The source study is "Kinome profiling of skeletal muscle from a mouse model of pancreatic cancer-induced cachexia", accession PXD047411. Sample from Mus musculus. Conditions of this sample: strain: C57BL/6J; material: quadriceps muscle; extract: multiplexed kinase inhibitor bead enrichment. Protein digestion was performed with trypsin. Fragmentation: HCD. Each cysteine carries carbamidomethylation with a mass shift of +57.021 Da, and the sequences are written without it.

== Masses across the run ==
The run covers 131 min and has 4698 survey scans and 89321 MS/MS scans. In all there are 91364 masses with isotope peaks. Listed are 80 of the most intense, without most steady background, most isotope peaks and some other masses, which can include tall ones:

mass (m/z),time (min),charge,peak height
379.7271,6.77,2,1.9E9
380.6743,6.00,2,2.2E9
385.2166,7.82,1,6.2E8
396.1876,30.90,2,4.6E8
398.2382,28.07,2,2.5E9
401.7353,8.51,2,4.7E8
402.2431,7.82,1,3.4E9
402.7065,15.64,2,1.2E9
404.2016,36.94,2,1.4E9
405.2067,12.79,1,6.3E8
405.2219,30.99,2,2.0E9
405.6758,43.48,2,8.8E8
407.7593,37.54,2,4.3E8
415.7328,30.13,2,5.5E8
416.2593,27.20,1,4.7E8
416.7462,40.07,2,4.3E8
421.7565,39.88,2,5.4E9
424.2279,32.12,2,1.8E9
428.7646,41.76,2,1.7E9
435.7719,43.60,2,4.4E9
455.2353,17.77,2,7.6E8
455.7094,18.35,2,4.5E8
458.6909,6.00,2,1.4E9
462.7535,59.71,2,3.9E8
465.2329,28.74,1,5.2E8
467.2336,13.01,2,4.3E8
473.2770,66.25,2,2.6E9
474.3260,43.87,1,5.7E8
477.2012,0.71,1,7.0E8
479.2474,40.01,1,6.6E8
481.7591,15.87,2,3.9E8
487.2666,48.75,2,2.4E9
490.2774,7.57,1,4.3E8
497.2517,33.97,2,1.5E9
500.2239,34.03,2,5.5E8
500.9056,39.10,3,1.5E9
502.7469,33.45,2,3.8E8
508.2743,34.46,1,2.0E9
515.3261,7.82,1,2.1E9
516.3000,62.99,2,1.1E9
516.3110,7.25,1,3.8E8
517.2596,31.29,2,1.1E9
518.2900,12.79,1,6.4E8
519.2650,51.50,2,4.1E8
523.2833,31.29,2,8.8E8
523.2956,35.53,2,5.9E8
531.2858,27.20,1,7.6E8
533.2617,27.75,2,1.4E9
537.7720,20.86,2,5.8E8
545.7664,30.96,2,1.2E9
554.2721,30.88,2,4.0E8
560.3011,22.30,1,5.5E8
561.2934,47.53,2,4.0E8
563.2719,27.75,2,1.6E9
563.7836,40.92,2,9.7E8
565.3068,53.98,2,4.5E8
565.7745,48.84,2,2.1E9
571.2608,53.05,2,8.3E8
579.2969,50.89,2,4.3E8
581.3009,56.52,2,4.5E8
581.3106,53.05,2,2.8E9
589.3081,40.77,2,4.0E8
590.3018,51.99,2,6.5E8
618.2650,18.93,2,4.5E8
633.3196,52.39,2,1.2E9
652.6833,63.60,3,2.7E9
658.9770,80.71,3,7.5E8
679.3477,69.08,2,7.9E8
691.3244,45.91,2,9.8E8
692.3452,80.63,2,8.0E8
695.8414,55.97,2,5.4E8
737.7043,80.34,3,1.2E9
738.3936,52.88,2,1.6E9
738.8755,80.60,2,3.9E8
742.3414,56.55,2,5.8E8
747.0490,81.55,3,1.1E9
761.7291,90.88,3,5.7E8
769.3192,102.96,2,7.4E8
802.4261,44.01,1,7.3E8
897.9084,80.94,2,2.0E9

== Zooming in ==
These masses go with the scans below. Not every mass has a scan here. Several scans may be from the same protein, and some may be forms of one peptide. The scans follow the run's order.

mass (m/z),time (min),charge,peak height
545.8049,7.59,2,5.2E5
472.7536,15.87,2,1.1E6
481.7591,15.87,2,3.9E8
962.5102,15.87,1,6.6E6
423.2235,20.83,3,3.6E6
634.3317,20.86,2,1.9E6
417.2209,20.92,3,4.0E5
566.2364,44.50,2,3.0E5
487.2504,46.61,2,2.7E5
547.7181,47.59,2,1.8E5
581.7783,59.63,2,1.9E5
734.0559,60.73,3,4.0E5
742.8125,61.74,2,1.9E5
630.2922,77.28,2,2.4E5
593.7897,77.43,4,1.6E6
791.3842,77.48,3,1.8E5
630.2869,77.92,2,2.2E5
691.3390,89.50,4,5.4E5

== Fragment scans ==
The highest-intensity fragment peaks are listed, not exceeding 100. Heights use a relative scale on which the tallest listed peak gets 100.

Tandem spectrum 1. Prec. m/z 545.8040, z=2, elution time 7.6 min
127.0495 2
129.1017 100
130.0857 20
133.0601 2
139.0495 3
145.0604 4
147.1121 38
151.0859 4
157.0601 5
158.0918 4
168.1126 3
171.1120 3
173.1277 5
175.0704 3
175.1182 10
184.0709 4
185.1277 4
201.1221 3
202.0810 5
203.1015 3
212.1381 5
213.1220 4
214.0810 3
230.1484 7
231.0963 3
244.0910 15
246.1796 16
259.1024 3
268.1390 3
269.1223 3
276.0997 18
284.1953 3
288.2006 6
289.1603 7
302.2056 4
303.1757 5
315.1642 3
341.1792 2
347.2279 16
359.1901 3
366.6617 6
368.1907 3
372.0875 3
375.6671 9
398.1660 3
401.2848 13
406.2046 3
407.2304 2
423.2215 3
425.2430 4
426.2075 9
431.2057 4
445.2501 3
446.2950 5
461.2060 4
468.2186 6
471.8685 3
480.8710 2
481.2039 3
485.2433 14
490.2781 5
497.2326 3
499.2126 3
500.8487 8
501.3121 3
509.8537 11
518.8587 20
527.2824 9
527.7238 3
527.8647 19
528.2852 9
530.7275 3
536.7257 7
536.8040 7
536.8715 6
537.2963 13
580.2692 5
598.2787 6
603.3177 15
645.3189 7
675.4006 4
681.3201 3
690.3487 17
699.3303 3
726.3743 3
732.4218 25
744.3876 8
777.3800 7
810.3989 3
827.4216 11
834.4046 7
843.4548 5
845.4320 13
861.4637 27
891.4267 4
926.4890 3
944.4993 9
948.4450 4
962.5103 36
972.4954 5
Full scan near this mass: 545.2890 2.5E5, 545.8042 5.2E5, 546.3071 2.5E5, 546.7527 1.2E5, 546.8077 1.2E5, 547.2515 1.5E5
Likeliest peptide: KTEGGATVTVK
Confidence: secure, 99%
Protein: Myosin-4 (Myh4, Q5SX39)
What each peak is:
129.10 → y1-H2O
147.11 → y1
962.51 → y10
861.46 → y9
732.42 → y8
130.09 → y1-NH3
347.23 → y3
246.18 → y2
244.09 → EGG internal
845.43 → b9
537.30 → parent-NH3++
827.42 → b9-H2O
944.50 → b10
744.39 → b8
645.32 → b7
536.80 → parent-H2O++
230.15 → b2
843.45 → y9-H2O
446.30 → y4
212.14 → b2-H2O
675.40 → y7
213.12 → b2-NH3
926.49 → b10-H2O
359.19 → b3
726.37 → b8-H2O
423.22 → b9++
341.18 → b3-H2O

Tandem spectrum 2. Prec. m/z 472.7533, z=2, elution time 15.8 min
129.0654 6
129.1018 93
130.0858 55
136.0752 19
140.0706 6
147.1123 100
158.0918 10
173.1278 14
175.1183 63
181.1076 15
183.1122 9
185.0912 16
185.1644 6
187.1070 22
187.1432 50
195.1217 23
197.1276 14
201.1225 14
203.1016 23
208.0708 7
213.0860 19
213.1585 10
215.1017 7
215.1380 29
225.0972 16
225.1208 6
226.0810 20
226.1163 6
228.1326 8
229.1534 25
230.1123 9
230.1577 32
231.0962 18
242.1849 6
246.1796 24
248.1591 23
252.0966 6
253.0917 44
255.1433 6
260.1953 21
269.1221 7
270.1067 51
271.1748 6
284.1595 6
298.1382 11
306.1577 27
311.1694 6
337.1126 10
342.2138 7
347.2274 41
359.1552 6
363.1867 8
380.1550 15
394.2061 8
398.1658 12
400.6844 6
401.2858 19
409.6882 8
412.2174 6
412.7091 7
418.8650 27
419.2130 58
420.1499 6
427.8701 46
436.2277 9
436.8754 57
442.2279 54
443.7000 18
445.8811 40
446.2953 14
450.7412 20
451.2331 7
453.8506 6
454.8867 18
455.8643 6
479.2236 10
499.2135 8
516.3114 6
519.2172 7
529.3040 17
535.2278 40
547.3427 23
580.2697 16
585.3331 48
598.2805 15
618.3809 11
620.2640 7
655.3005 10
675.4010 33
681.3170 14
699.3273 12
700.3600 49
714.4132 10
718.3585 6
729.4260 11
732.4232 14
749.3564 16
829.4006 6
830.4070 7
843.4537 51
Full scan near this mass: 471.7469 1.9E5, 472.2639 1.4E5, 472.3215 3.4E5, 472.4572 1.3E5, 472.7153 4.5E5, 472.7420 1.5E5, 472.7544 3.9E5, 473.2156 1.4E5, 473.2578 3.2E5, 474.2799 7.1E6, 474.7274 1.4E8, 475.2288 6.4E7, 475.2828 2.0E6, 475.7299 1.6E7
Compared with scan 1, this peptide measures about 146.10 Da lighter. Recurring here: that scan's y1, y2, y3, y4, y7 and y8. Moved by the same mass: scan 1's b3 to 213.09 (b2 here), b7 to 499.21 (b6 here), b8 to 598.28 (b7 here), b9 to 699.33 (b8 here).
Likeliest peptide: TE(-h2o)GGATVTVK
Confidence: uncertain, 55%
Other candidates: T(-h2o)EGGATVTVK - outside chance, 35%
Protein: Myosin-4 (Myh4, Q5SX39)
What each peak is (first sequence):
147.11 → y1
129.10 → y1-H2O
130.09 → y1-NH3
270.11 → b3
843.45 → y9
347.23 → y3
675.40 → y7
229.15 → y2-NH3
246.18 → y2
547.34 → y5
226.08 → E(-h2o)GG internal
213.09 → b2
185.09 → a2
580.27 → b7-H2O
598.28 → b7
380.16 → b5-H2O
732.42 → y8
446.30 → y4
681.32 → b8-H2O
398.17 → b5
699.33 → b8
618.38 → y6
714.41 → y8-H2O
230.11 → GAT internal
499.21 → b6
208.07 → E(-h2o)GG-H2O internal
252.10 → b3-H2O

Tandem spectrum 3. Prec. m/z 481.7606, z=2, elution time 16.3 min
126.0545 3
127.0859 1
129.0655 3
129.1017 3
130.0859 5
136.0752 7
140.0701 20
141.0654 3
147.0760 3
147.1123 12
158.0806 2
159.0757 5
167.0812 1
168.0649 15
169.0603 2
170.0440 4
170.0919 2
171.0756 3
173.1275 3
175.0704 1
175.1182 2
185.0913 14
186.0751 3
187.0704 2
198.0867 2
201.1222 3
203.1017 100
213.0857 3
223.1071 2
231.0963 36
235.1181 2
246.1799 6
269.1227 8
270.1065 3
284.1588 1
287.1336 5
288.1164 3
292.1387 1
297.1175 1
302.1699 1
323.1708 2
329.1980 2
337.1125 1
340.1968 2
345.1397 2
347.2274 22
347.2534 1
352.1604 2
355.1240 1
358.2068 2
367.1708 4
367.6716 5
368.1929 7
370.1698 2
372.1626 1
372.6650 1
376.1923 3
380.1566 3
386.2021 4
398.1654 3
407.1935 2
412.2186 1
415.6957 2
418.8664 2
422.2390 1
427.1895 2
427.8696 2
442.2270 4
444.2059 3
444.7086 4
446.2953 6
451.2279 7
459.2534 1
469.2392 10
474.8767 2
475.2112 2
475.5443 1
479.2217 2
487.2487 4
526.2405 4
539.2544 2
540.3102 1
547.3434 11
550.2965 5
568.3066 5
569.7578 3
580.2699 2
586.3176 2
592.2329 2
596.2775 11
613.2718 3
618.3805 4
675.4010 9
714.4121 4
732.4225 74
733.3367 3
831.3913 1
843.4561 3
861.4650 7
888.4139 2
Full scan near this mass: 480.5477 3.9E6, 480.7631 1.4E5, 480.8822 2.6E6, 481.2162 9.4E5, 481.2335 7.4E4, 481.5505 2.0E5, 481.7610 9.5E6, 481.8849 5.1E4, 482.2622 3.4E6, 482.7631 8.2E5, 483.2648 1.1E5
Against scan 1, this peptide measures about 128.09 Da lighter. Shared peaks include that scan's y1, y2, y3, y4, y7, y8 and y9. Shifted by that mass: that scan's b3 to 231.10 (b2 here).
Likeliest peptide: TEGGATVTVK
Confidence: secure, 99%
Protein: Myosin-4 (Myh4, Q5SX39)
What each peak is:
203.10 → a2
732.42 → y8
231.10 → b2
347.23 → y3
147.11 → y1
547.34 → y5
675.40 → y7
861.47 → y9
446.30 → y4
246.18 → y2
287.13 → GGAT internal
159.08 → EG-CO internal
130.09 → y1-NH3
714.41 → y8-H2O
618.38 → y6
129.10 → y1-H2O
173.13 → TV-CO internal
288.12 → b3
213.09 → b2-H2O
201.12 → TV internal
129.07 → GA internal
843.46 → y9-H2O
398.17 → b5-H2O
270.11 → b3-H2O
187.07 → EG internal
169.06 → EG-H2O internal
329.20 → y7-H2O++
345.14 → b4
284.16 → TVT-H2O internal
302.17 → TVT internal
Likely also present: QSSSYGPHGYGSGR (3+), giving y1 175.12, y4 376.19, y5 539.25, y6 596.28, y7 733.34

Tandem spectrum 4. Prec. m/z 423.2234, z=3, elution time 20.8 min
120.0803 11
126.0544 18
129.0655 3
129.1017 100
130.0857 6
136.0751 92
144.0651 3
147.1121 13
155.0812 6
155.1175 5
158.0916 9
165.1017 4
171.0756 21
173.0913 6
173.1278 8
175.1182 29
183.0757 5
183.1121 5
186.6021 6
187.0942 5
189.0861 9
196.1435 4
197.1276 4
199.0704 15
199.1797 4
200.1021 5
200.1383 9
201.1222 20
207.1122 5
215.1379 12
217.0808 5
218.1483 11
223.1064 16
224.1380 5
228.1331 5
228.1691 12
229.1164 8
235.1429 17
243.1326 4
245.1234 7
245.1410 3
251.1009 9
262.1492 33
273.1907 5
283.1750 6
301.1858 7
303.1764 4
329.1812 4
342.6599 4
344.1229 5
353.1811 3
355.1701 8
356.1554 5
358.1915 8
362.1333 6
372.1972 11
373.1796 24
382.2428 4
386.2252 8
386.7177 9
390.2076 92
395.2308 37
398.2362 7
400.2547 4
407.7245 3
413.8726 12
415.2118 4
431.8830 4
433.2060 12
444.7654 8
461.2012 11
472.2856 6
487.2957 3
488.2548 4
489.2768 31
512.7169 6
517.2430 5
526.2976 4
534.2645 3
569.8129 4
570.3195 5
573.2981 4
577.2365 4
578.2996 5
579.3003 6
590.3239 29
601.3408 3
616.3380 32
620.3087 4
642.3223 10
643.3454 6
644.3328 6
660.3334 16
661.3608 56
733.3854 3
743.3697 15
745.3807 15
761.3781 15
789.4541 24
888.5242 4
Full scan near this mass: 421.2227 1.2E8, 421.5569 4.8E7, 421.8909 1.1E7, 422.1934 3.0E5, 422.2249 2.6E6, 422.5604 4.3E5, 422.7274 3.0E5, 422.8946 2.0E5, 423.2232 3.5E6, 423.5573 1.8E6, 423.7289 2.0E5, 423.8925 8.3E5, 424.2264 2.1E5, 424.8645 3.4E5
Likeliest peptide: ESYVKATVQSR
Confidence: secure, 99%
Protein: Myosin-4 (Myh4, Q5SX39)
What each peak is:
136.08 → imm(Y)
390.21 → y3
661.36 → y6
395.23 → y7++
262.15 → y2
489.28 → y4
175.12 → y1
590.32 → y5
789.45 → y7
373.18 → y3-NH3
201.12 → TV internal
223.11 → SY-CO internal
660.33 → b6-H2O
199.07 → b2-H2O
761.38 → b7-H2O
228.17 → VK internal
372.20 → y3-H2O
461.20 → b4-H2O
158.09 → y1-NH3
251.10 → SY internal
189.09 → a2
386.72 → y7-NH3++
200.14 → KA internal
386.23 → y7-H2O++
173.13 → TV-CO internal
444.77 → y8++
301.19 → KAT internal
245.12 → y2-NH3
643.35 → y6-H2O
362.13 → b3-H2O
155.08 → AT-H2O internal
173.09 → AT internal
186.60 → y3-H2O++
644.33 → y6-NH3
283.18 → KAT-H2O internal
228.13 → VQ internal
217.08 → b2
183.11 → TV-H2O internal
187.09 → y3-NH3++
570.32 → y10++ M+1
400.25 → VKAT internal
888.52 → y8
573.30 → y5-NH3
329.18 → TVQ internal
569.81 → y10++
526.30 → y9++
245.14 → y4++

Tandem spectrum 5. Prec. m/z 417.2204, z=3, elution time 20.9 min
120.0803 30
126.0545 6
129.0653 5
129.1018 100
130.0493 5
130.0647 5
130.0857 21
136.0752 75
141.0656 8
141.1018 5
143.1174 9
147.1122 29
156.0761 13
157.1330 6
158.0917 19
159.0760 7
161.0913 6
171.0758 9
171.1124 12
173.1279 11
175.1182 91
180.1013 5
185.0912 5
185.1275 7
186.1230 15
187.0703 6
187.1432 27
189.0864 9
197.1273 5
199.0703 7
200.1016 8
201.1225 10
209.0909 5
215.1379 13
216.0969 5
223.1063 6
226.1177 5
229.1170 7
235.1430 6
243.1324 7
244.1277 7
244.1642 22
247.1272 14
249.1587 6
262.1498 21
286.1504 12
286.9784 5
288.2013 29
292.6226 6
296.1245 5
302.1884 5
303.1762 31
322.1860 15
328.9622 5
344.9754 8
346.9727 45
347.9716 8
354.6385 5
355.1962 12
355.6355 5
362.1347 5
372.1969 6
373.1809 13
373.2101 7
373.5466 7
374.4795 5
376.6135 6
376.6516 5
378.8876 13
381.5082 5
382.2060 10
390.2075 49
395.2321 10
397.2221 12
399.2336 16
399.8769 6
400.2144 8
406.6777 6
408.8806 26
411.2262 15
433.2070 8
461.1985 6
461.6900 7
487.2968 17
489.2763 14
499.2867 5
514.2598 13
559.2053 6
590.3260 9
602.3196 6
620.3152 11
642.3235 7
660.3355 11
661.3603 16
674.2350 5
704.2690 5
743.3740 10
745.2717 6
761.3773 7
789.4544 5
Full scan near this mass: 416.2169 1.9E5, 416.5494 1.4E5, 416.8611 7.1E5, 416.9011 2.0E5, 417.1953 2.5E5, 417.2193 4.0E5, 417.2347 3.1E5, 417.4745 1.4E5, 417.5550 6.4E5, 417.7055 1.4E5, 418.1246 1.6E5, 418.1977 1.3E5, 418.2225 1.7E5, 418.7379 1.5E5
Likeliest peptide: ES(-h2o)YVKATVQSR
Confidence: uncertain, 45%
Other candidates: E(-h2o)SYVKATVQSR - uncertain, 40%
Protein: Myosin-4 (Myh4, Q5SX39)
What each peak is (first sequence):
175.12 → y1
136.08 → imm(Y)
390.21 → y3
262.15 → y2
158.09 → y1-NH3
661.36 → y6
489.28 → y4
373.18 → y3-NH3
660.34 → b6
743.37 → b7-H2O
395.23 → y7++
171.08 → a2
590.33 → y5
400.21 → ATVQ internal
433.21 → a4
199.07 → b2
761.38 → b7
642.32 → b6-H2O
372.20 → y3-H2O
461.20 → b4
362.13 → b3
789.45 → y7

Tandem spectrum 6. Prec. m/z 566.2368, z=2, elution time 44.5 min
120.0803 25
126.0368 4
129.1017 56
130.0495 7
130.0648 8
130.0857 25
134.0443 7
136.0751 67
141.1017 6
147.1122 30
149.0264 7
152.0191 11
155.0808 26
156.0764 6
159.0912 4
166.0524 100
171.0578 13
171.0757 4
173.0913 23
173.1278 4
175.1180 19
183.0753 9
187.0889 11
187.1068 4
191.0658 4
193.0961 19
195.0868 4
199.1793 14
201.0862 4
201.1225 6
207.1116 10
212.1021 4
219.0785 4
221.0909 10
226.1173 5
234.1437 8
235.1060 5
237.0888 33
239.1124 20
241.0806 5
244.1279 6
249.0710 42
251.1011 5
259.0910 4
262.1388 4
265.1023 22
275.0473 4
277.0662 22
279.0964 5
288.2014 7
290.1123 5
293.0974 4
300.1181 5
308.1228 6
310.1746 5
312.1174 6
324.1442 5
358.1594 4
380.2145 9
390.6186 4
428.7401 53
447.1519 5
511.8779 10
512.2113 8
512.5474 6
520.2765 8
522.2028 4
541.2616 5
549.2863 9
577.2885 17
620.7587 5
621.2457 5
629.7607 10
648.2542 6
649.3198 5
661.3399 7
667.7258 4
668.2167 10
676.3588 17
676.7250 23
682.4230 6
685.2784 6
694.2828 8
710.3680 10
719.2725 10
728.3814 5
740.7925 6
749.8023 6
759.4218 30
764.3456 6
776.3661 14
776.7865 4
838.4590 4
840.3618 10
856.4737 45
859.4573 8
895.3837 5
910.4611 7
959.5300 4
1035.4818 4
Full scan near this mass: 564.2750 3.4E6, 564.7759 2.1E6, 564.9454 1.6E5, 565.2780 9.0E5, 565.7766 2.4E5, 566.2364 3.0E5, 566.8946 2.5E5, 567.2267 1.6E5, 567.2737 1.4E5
Likeliest peptide: YDKIEDMAM(ox)
Confidence: secure, 99%
Protein: Myosin-4 (Myh4, Q5SX39) (or a close relative)
What each peak is:
166.05 → y1
136.08 → imm(Y)
237.09 → y2
173.09 → y2-CH4SO
520.28 → b4
764.35 → b6
895.38 → b7
279.10 → b2
251.10 → a2
649.32 → b5
219.08 → y2-H2O

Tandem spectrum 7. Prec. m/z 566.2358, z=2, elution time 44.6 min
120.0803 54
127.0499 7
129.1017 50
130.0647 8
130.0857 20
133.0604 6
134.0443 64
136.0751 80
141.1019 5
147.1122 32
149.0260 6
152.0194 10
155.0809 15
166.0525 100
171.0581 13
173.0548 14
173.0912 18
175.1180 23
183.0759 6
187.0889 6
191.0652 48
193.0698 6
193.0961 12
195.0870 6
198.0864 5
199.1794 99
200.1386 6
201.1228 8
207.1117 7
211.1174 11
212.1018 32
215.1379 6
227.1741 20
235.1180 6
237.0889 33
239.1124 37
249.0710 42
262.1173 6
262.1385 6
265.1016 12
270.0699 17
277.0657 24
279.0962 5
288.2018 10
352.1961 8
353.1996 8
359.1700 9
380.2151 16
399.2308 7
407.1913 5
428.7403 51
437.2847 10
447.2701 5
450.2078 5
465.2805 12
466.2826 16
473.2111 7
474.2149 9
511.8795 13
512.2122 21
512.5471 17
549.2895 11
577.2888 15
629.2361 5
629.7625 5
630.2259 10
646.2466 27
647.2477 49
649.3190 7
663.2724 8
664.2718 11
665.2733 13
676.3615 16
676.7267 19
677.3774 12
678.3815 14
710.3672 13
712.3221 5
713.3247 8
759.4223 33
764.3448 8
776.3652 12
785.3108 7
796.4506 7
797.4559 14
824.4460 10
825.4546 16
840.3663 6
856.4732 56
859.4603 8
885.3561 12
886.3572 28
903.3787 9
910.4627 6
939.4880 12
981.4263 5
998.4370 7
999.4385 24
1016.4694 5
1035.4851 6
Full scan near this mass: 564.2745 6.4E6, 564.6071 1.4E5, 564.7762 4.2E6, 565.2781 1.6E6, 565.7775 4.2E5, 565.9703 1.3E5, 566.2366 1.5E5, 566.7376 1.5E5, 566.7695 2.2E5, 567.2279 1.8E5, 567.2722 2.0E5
The same precursor as scan 6 and at about the same time. Shared peaks include that scan's b2, b5, b6, y1 and y2.
Likeliest peptide: YDKIEDMAM(ox)
Confidence: favoured, 80%
Protein: Myosin-4 (Myh4, Q5SX39) (or a close relative), if the peptide is right
What each peak is:
166.05 → y1
136.08 → imm(Y)
237.09 → y2
173.09 → y2-CH4SO
764.34 → b6
649.32 → b5
279.10 → b2
407.19 → b3

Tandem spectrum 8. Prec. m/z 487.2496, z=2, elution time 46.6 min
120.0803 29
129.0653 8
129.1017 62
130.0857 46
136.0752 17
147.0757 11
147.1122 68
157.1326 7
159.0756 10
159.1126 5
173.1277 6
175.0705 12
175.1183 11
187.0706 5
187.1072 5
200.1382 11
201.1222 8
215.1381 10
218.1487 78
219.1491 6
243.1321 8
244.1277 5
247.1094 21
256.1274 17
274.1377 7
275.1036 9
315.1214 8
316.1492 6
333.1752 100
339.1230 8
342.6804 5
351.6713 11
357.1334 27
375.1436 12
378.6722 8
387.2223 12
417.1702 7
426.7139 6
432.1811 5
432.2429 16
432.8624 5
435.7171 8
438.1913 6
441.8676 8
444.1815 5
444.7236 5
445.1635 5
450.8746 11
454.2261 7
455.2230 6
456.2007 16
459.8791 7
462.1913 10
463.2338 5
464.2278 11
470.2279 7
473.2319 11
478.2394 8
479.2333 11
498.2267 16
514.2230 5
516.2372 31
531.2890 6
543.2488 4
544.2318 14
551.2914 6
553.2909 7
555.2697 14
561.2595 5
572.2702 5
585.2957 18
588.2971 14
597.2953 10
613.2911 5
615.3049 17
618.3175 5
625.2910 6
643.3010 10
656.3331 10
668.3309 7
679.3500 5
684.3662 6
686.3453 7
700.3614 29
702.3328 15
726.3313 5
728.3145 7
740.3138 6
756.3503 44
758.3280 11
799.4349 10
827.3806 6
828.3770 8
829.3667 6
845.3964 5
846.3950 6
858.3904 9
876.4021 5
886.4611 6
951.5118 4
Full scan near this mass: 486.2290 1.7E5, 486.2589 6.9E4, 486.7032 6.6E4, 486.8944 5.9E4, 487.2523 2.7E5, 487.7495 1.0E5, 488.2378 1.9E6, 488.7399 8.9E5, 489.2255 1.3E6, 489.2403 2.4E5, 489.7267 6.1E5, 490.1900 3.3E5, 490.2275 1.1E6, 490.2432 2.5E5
Likeliest peptide: SSVFVVDAK with a sodium ion in place of a proton (+21.982 Da); the site is not settled
Confidence: probable, 90%
Protein: Myosin-4 (Myh4, Q5SX39) (or a close relative)
What each peak is:
218.15 → y2
147.11 → y1
129.10 → y1-H2O
130.09 → y1-NH3
756.35 → b7
120.08 → imm(F)
700.36 → y6
256.13 → b3-H2O
175.07 → b2
147.08 → a2
200.14 → y2-H2O
799.43 → y7
478.24 → parent-H2O++
201.12 → y2-NH3
553.29 → y5
454.23 → y4
274.14 → b3
827.38 → b8
886.46 → y8

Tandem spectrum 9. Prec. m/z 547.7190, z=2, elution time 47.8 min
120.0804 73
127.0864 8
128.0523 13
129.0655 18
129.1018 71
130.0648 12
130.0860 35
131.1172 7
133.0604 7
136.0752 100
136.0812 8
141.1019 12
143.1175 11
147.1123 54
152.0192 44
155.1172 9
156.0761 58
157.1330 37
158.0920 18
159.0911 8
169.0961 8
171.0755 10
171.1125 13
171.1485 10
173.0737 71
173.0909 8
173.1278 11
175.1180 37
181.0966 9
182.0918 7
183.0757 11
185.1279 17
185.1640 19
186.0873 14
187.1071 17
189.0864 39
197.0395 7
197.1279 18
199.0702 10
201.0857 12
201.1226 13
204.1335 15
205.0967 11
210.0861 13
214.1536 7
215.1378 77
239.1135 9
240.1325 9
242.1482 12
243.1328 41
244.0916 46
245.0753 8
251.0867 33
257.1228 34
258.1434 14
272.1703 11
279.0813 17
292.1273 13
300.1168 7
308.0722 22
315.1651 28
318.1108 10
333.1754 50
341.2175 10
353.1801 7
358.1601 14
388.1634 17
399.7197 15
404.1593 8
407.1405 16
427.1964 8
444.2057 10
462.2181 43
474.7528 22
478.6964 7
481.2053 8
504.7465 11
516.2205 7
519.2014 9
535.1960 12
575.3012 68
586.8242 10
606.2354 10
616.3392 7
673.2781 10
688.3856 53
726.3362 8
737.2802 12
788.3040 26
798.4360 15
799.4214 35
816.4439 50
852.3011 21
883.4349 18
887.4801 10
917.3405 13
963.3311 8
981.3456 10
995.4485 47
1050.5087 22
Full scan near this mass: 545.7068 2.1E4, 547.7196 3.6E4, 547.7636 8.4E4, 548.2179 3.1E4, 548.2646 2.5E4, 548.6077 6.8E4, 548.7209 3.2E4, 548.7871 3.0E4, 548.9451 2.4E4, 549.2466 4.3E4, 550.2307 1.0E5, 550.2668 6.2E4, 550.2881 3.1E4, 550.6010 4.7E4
Likeliest peptide: IEDMAM(ox)MTH
Confidence: uncertain, 40%
Other candidates: LEDMAM(ox)MTH - uncertain, 40%; IEDMAMM(ox)TH - outside chance, 20%
Protein: Myosin-4 (Myh4, Q5SX39) (or a close relative)
What each peak is (first sequence):
215.14 → a2
156.08 → y1
243.13 → b2
257.12 → y2
788.30 → y7-CH4SO
852.30 → y7
388.16 → y3
358.16 → b3
917.34 → y8-CH4SO
535.20 → y4
737.28 → y6
606.24 → y5
981.35 → y8
673.28 → y6-CH4SO
239.11 → y2-H2O
963.33 → y8-H2O

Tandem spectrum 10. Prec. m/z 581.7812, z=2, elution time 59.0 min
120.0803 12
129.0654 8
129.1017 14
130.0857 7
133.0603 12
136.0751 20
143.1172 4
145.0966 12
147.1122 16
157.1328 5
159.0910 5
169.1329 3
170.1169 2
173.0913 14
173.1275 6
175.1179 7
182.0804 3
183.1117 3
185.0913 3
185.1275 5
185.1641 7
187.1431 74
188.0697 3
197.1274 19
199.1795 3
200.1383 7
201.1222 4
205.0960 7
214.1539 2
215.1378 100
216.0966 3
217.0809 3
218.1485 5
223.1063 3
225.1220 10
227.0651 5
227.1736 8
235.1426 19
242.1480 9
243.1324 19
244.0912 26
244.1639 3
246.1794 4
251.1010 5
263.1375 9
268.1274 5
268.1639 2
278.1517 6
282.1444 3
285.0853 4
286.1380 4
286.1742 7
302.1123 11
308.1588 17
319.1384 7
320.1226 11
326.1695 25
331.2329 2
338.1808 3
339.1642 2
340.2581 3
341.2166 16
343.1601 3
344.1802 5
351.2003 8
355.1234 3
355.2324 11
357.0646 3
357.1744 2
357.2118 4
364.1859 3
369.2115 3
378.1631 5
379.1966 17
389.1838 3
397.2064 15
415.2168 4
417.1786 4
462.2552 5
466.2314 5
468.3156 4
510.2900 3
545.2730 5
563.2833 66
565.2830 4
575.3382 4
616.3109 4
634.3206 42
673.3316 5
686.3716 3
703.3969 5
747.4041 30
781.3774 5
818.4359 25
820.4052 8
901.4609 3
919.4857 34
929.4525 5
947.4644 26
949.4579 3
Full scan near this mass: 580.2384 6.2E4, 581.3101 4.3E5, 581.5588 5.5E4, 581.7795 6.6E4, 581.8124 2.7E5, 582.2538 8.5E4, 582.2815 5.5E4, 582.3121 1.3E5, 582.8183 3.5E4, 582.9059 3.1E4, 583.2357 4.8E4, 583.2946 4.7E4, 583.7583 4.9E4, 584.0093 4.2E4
Likeliest peptide: DQVFSMNPPK
Confidence: favoured, 70%
Protein: Myosin-4 (Myh4, Q5SX39), if the peptide is right
What each peak is:
244.09 → b2
341.22 → y3
147.11 → y1
129.10 → y1-H2O
120.08 → imm(F)
820.41 → y7
130.09 → y1-NH3
673.33 → y6
227.07 → b2-NH3
901.46 → y8-H2O
244.16 → y2
343.16 → b3
216.10 → a2

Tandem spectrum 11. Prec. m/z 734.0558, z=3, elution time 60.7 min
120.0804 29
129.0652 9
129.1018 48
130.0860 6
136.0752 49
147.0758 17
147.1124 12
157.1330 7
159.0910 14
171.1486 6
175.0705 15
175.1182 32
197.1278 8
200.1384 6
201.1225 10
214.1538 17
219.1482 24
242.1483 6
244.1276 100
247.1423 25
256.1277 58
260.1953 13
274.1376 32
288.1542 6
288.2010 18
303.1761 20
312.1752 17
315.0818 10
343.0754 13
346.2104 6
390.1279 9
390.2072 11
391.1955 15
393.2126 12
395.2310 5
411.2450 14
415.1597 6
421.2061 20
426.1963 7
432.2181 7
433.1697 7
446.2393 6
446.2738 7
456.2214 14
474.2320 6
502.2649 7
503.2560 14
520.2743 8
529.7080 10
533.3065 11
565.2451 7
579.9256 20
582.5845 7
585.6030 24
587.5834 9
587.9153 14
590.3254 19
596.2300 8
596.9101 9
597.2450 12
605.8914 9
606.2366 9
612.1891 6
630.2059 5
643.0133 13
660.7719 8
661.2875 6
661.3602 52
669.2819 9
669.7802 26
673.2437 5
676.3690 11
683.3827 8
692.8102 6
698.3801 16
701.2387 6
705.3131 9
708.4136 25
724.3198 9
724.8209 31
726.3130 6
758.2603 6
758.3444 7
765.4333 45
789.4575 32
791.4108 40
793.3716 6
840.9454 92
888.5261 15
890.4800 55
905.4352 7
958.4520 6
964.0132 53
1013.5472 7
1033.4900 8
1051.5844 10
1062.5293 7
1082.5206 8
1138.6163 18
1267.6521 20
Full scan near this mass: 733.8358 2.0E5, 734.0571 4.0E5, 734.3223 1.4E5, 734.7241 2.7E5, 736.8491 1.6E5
Against scan 4, this peptide measures about 932.50 Da heavier. Recurring here: scan 4's y1, y3, y5, y6, y7, y7++ and y8.
Likeliest peptide: SSVFVVDAKESYVKATVQSR
Confidence: secure, 99%
Protein: Myosin-4 (Myh4, Q5SX39)
What each peak is:
840.95 → y15++
256.13 → b3-H2O
890.48 → y16++
964.01 → y17++
661.36 → y6
136.08 → imm(Y)
791.41 → y14++
789.46 → y7
175.12 → y1
274.14 → b3
120.08 → imm(F)
247.14 → VF internal
219.15 → VF-CO internal
1267.65 → y11
421.21 → b4
590.33 → y5
1138.62 → y10
147.08 → a2
698.38 → y12++
888.53 → y8
175.07 → b2
643.01 → y17+++
393.21 → a4
390.21 → y3
1051.58 → y9
201.12 → TV internal
520.27 → b5
502.26 → b5-H2O
200.14 → AK internal
346.21 → VFV internal
395.23 → y7++

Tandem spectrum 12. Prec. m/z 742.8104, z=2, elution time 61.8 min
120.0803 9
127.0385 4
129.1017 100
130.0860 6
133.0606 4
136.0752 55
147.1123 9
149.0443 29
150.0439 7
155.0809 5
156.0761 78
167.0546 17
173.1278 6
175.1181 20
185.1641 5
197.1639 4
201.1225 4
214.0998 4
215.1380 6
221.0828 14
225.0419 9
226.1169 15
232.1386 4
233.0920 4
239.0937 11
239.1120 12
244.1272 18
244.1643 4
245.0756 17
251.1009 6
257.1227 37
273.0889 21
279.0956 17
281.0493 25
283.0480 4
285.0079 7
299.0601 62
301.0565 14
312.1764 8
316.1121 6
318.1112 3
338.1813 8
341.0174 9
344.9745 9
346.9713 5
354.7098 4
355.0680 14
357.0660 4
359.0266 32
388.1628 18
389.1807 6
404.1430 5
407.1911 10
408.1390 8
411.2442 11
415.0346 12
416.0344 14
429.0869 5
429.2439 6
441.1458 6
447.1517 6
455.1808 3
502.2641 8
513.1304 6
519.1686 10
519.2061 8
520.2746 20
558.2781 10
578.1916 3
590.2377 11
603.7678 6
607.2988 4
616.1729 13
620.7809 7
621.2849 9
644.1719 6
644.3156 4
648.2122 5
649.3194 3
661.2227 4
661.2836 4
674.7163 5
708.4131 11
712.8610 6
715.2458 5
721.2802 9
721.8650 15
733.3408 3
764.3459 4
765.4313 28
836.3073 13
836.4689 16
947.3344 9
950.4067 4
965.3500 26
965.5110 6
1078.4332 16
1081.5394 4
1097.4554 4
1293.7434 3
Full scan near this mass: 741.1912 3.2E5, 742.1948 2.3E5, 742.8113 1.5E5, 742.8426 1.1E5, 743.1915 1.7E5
Compared with scan 6, the neutral mass is about 353.15 Da heavier. Recurring here: scan 6's b2, b4, b5 and b6. Moved by the same mass: that scan's y1 to 519.21 (y4 here), y2 to 590.24 (y5 here).
Likeliest peptide: YDKIEDMAMMTH
Confidence: secure, 99%
Protein: Myosin-4 (Myh4, Q5SX39) (or a close relative)
What each peak is:
156.08 → y1
136.08 → imm(Y)
257.12 → y2
965.35 → y8
520.27 → b4
388.16 → y3
279.10 → b2
1078.43 → y9
836.31 → y7
239.11 → y2-H2O
590.24 → y5
407.19 → b3
947.33 → y8-H2O
721.28 → y6
502.26 → b4-H2O
519.21 → y4
447.15 → EDMA internal
603.77 → y10++
389.18 → b3-H2O
251.10 → a2
1097.46 → b9
661.28 → y11++
764.35 → b6
318.11 → DMA internal
649.32 → b5

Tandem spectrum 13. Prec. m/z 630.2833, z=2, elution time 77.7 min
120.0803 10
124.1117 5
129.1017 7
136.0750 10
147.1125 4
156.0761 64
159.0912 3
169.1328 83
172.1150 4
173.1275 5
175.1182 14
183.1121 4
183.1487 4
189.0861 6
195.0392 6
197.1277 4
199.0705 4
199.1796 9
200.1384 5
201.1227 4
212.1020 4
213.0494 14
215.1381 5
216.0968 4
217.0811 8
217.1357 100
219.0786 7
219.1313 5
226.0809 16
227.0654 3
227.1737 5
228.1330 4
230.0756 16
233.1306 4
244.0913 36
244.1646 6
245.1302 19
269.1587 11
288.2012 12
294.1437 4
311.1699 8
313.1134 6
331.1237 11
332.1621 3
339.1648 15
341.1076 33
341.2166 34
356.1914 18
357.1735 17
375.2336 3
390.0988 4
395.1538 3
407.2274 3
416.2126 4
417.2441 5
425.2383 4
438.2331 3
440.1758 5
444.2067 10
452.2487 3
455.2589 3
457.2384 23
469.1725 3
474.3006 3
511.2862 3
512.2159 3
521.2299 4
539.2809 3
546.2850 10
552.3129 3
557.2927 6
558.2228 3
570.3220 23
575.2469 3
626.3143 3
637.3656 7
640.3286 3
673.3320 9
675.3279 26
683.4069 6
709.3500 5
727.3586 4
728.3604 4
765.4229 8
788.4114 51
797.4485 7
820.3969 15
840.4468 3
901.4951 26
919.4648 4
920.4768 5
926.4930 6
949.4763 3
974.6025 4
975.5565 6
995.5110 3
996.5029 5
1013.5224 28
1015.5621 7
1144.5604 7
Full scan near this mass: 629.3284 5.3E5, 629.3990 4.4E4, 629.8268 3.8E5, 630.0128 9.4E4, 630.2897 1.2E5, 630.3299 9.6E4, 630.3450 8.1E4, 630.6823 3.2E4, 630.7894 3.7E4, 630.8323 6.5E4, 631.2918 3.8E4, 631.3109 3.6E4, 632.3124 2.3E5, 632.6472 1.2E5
Likeliest peptide: DD(-h2o)QVFSMNPPK
Confidence: outside chance, 20%
Other candidates: D(-h2o)DQVFSMNPPK - outside chance, 20%
Protein: Myosin-4 (Myh4, Q5SX39), if the peptide is right
What each peak is (first sequence):
341.22 → y3
341.11 → b3
820.40 → y7
213.05 → b2
120.08 → imm(F)
673.33 → y6
129.10 → y1-H2O
244.16 → y2
195.04 → b2-H2O
313.11 → a3
440.18 → b4
147.11 → y1
919.46 → y8
438.23 → y4-NH3
455.26 → y4

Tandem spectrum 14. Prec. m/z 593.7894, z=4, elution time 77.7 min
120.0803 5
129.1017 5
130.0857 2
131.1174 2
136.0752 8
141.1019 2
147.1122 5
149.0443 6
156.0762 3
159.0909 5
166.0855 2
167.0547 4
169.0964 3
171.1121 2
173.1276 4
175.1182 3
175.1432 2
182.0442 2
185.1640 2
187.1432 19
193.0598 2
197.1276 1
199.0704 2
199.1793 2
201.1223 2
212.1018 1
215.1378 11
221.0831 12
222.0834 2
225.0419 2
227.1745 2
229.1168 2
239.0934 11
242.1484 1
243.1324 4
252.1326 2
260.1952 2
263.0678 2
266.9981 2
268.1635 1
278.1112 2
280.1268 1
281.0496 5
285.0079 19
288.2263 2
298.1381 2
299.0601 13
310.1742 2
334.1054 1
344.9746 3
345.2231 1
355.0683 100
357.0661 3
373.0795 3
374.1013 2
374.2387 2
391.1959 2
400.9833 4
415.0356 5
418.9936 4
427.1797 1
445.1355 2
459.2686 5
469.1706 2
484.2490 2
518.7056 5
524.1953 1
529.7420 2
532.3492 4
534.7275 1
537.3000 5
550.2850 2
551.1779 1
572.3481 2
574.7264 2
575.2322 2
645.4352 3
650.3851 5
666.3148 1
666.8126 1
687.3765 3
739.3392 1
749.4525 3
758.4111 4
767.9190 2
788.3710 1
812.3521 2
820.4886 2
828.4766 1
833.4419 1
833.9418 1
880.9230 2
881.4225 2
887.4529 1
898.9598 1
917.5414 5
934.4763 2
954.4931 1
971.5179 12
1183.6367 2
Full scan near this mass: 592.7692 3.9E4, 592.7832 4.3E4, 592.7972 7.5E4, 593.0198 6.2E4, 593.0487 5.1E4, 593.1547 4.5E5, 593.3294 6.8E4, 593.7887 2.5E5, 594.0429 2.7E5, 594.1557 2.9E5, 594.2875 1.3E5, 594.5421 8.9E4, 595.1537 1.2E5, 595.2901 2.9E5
Likeliest peptide: IEDM(ox)AMMTHLHEPAVLYNLK
Confidence: probable, 95%
Protein: Myosin-4 (Myh4, Q5SX39) (or a close relative)
What each peak is:
215.14 → a2
136.08 → imm(Y)
917.54 → y8
650.39 → y5
129.10 → y1-H2O
537.30 → y4
147.11 → y1
243.13 → b2
749.45 → y6
820.49 → y7
374.24 → y3
130.09 → y1-NH3
260.20 → y2
767.92 → y13++
934.48 → y16++
1183.64 → y10
812.35 → b14++
833.94 → y14++ M+1
898.96 → y15++
833.44 → y14++

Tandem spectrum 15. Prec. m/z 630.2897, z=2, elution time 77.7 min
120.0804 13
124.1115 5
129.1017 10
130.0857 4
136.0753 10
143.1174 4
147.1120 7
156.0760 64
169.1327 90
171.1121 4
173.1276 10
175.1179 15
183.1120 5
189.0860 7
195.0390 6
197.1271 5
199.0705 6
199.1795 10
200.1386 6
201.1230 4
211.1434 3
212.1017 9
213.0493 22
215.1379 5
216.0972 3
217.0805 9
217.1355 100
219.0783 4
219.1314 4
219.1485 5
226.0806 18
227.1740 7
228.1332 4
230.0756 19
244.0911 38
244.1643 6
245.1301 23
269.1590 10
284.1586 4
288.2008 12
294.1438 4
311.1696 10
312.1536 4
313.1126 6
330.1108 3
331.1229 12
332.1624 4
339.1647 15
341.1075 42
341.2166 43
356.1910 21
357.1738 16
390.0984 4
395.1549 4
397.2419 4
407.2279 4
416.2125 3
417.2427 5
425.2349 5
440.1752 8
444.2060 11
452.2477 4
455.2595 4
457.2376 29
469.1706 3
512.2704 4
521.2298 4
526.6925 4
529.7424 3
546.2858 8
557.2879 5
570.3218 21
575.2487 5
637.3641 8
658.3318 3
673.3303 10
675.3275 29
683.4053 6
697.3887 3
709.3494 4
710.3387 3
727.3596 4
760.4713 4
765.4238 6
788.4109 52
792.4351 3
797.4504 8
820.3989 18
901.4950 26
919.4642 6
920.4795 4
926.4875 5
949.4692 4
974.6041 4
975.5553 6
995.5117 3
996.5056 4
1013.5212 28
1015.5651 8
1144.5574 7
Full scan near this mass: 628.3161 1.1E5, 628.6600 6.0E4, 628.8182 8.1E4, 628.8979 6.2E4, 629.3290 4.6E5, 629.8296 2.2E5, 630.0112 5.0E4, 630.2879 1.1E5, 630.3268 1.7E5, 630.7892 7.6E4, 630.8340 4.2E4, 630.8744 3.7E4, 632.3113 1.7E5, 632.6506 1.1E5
Likeliest peptide: DD(-h2o)QVFSMNPPK
Confidence: uncertain, 50%
Other candidates: D(-h2o)DQVFSMNPPK - uncertain, 40%
Protein: Myosin-4 (Myh4, Q5SX39)
What each peak is (first sequence):
341.22 → y3
341.11 → b3
213.05 → b2
820.40 → y7
120.08 → imm(F)
673.33 → y6
129.10 → y1-H2O
440.18 → b4
147.11 → y1
313.11 → a3
919.46 → y8
244.16 → y2
195.04 → b2-H2O
455.26 → y4
130.09 → y1-NH3

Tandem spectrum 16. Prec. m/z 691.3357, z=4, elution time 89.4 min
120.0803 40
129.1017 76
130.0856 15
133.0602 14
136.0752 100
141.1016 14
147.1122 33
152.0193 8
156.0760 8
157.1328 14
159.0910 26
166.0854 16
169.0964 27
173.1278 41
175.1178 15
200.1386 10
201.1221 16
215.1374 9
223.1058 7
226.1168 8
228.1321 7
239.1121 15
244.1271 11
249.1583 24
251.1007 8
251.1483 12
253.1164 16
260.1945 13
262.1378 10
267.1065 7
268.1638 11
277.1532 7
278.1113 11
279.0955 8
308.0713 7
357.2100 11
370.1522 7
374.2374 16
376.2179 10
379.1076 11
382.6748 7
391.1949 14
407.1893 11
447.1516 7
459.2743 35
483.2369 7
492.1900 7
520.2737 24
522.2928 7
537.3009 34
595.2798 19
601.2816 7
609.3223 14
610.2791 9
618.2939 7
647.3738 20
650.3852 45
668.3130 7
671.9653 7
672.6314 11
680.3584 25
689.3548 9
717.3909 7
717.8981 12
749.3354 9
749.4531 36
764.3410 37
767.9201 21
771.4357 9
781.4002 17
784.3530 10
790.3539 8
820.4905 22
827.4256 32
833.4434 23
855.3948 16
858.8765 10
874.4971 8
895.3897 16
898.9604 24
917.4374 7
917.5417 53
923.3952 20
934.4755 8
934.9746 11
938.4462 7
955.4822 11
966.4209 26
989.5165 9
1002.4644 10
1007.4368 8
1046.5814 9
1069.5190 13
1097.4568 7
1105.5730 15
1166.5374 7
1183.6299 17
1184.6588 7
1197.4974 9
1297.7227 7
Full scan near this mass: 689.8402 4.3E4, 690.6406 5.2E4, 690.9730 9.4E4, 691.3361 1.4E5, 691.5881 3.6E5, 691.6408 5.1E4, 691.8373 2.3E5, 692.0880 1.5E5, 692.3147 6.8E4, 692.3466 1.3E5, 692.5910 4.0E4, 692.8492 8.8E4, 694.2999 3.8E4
Against scan 12, this peptide measures about 1277.71 Da heavier. Recurring here: scan 12's b2, b3, b4, b6 and b9.
Likeliest peptide: YDKIEDMAMMTHLHEPAVLYNLK
Confidence: secure, 99%
Protein: Myosin-4 (Myh4, Q5SX39) (or a close relative)
What each peak is:
136.08 → imm(Y)
129.10 → y1-H2O
917.54 → y8
650.39 → y5
764.34 → b6
749.45 → y6
459.27 → y8++
537.30 → y4
147.11 → y1
169.10 → PA internal
966.42 → b8
520.27 → b4
898.96 → y15++
249.16 → LY-CO internal
833.44 → y14++
820.49 → y7
767.92 → y13++
923.40 → b15++
1183.63 → y10
374.24 → y3
895.39 → b7
130.09 → y1-NH3
239.11 → TH internal
141.10 → PA-CO internal
391.19 → LYN internal
260.19 → y2
251.15 → HL internal
407.19 → b3
244.13 → DK internal
268.16 → PAV internal
934.97 → y16++ M+1
278.11 → YN internal
357.21 → y3-NH3
858.88 → b14++
200.14 → NL-CO internal
1046.58 → y9
279.10 → b2
1007.44 → b17++
790.35 → b13++
934.48 → y16++
251.10 → a2
671.97 → b17+++
382.67 → b6++
370.15 → MTH internal
483.24 → MTHL internal
277.15 → LY internal
1097.46 → b9
228.13 → NL internal
267.11 → HE internal
717.39 → y12++
447.15 → EDMA internal

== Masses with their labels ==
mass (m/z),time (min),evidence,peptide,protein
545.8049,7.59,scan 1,KTEGGATVTVK,Myh4
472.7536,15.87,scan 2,TE(-h2o)GGATVTVK (site uncertain),Myh4
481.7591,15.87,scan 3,TEGGATVTVK,Myh4
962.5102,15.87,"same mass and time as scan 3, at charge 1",TEGGATVTVK,Myh4
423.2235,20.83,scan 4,ESYVKATVQSR,Myh4
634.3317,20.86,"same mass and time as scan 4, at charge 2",ESYVKATVQSR,Myh4
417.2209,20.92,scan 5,ES(-h2o)YVKATVQSR (site uncertain),Myh4
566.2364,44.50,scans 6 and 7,YDKIEDMAM(ox),Myh4 (or a close relative)
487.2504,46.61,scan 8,"SSVFVVDAK, carrying a sodium ion in place of a proton (+21.982 Da) at an undetermined site",Myh4 (or a close relative)
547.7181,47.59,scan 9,IEDMAM(ox)MTH (site uncertain),Myh4 (or a close relative)
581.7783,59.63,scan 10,DQVFSMNPPK (uncertain),"Myh4, if the peptide is right"
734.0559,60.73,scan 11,SSVFVVDAKESYVKATVQSR,Myh4
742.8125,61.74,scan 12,YDKIEDMAMMTH,Myh4 (or a close relative)
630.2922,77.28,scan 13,DD(-h2o)QVFSMNPPK (only a guess),"Myh4, if the peptide is right"
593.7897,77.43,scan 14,IEDM(ox)AMMTHLHEPAVLYNLK,Myh4 (or a close relative)
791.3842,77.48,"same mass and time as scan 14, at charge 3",IEDM(ox)AMMTHLHEPAVLYNLK,Myh4 (or a close relative)
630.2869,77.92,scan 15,DD(-h2o)QVFSMNPPK (site uncertain),Myh4
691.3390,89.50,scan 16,YDKIEDMAMMTHLHEPAVLYNLK,Myh4 (or a close relative)

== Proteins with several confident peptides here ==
- Scans 1, 2, 3, 4, 5, 6, 8, 9, 11, 12, 14, 15 and 16: 11 peptides of Myosin-4 (Myh4, Q5SX39). These scans cover residues 36-55 and 63-107 of its 1939 residues. 6 of the peptides could also come from a close relative. Scans 7, 10 and 13 may belong here too.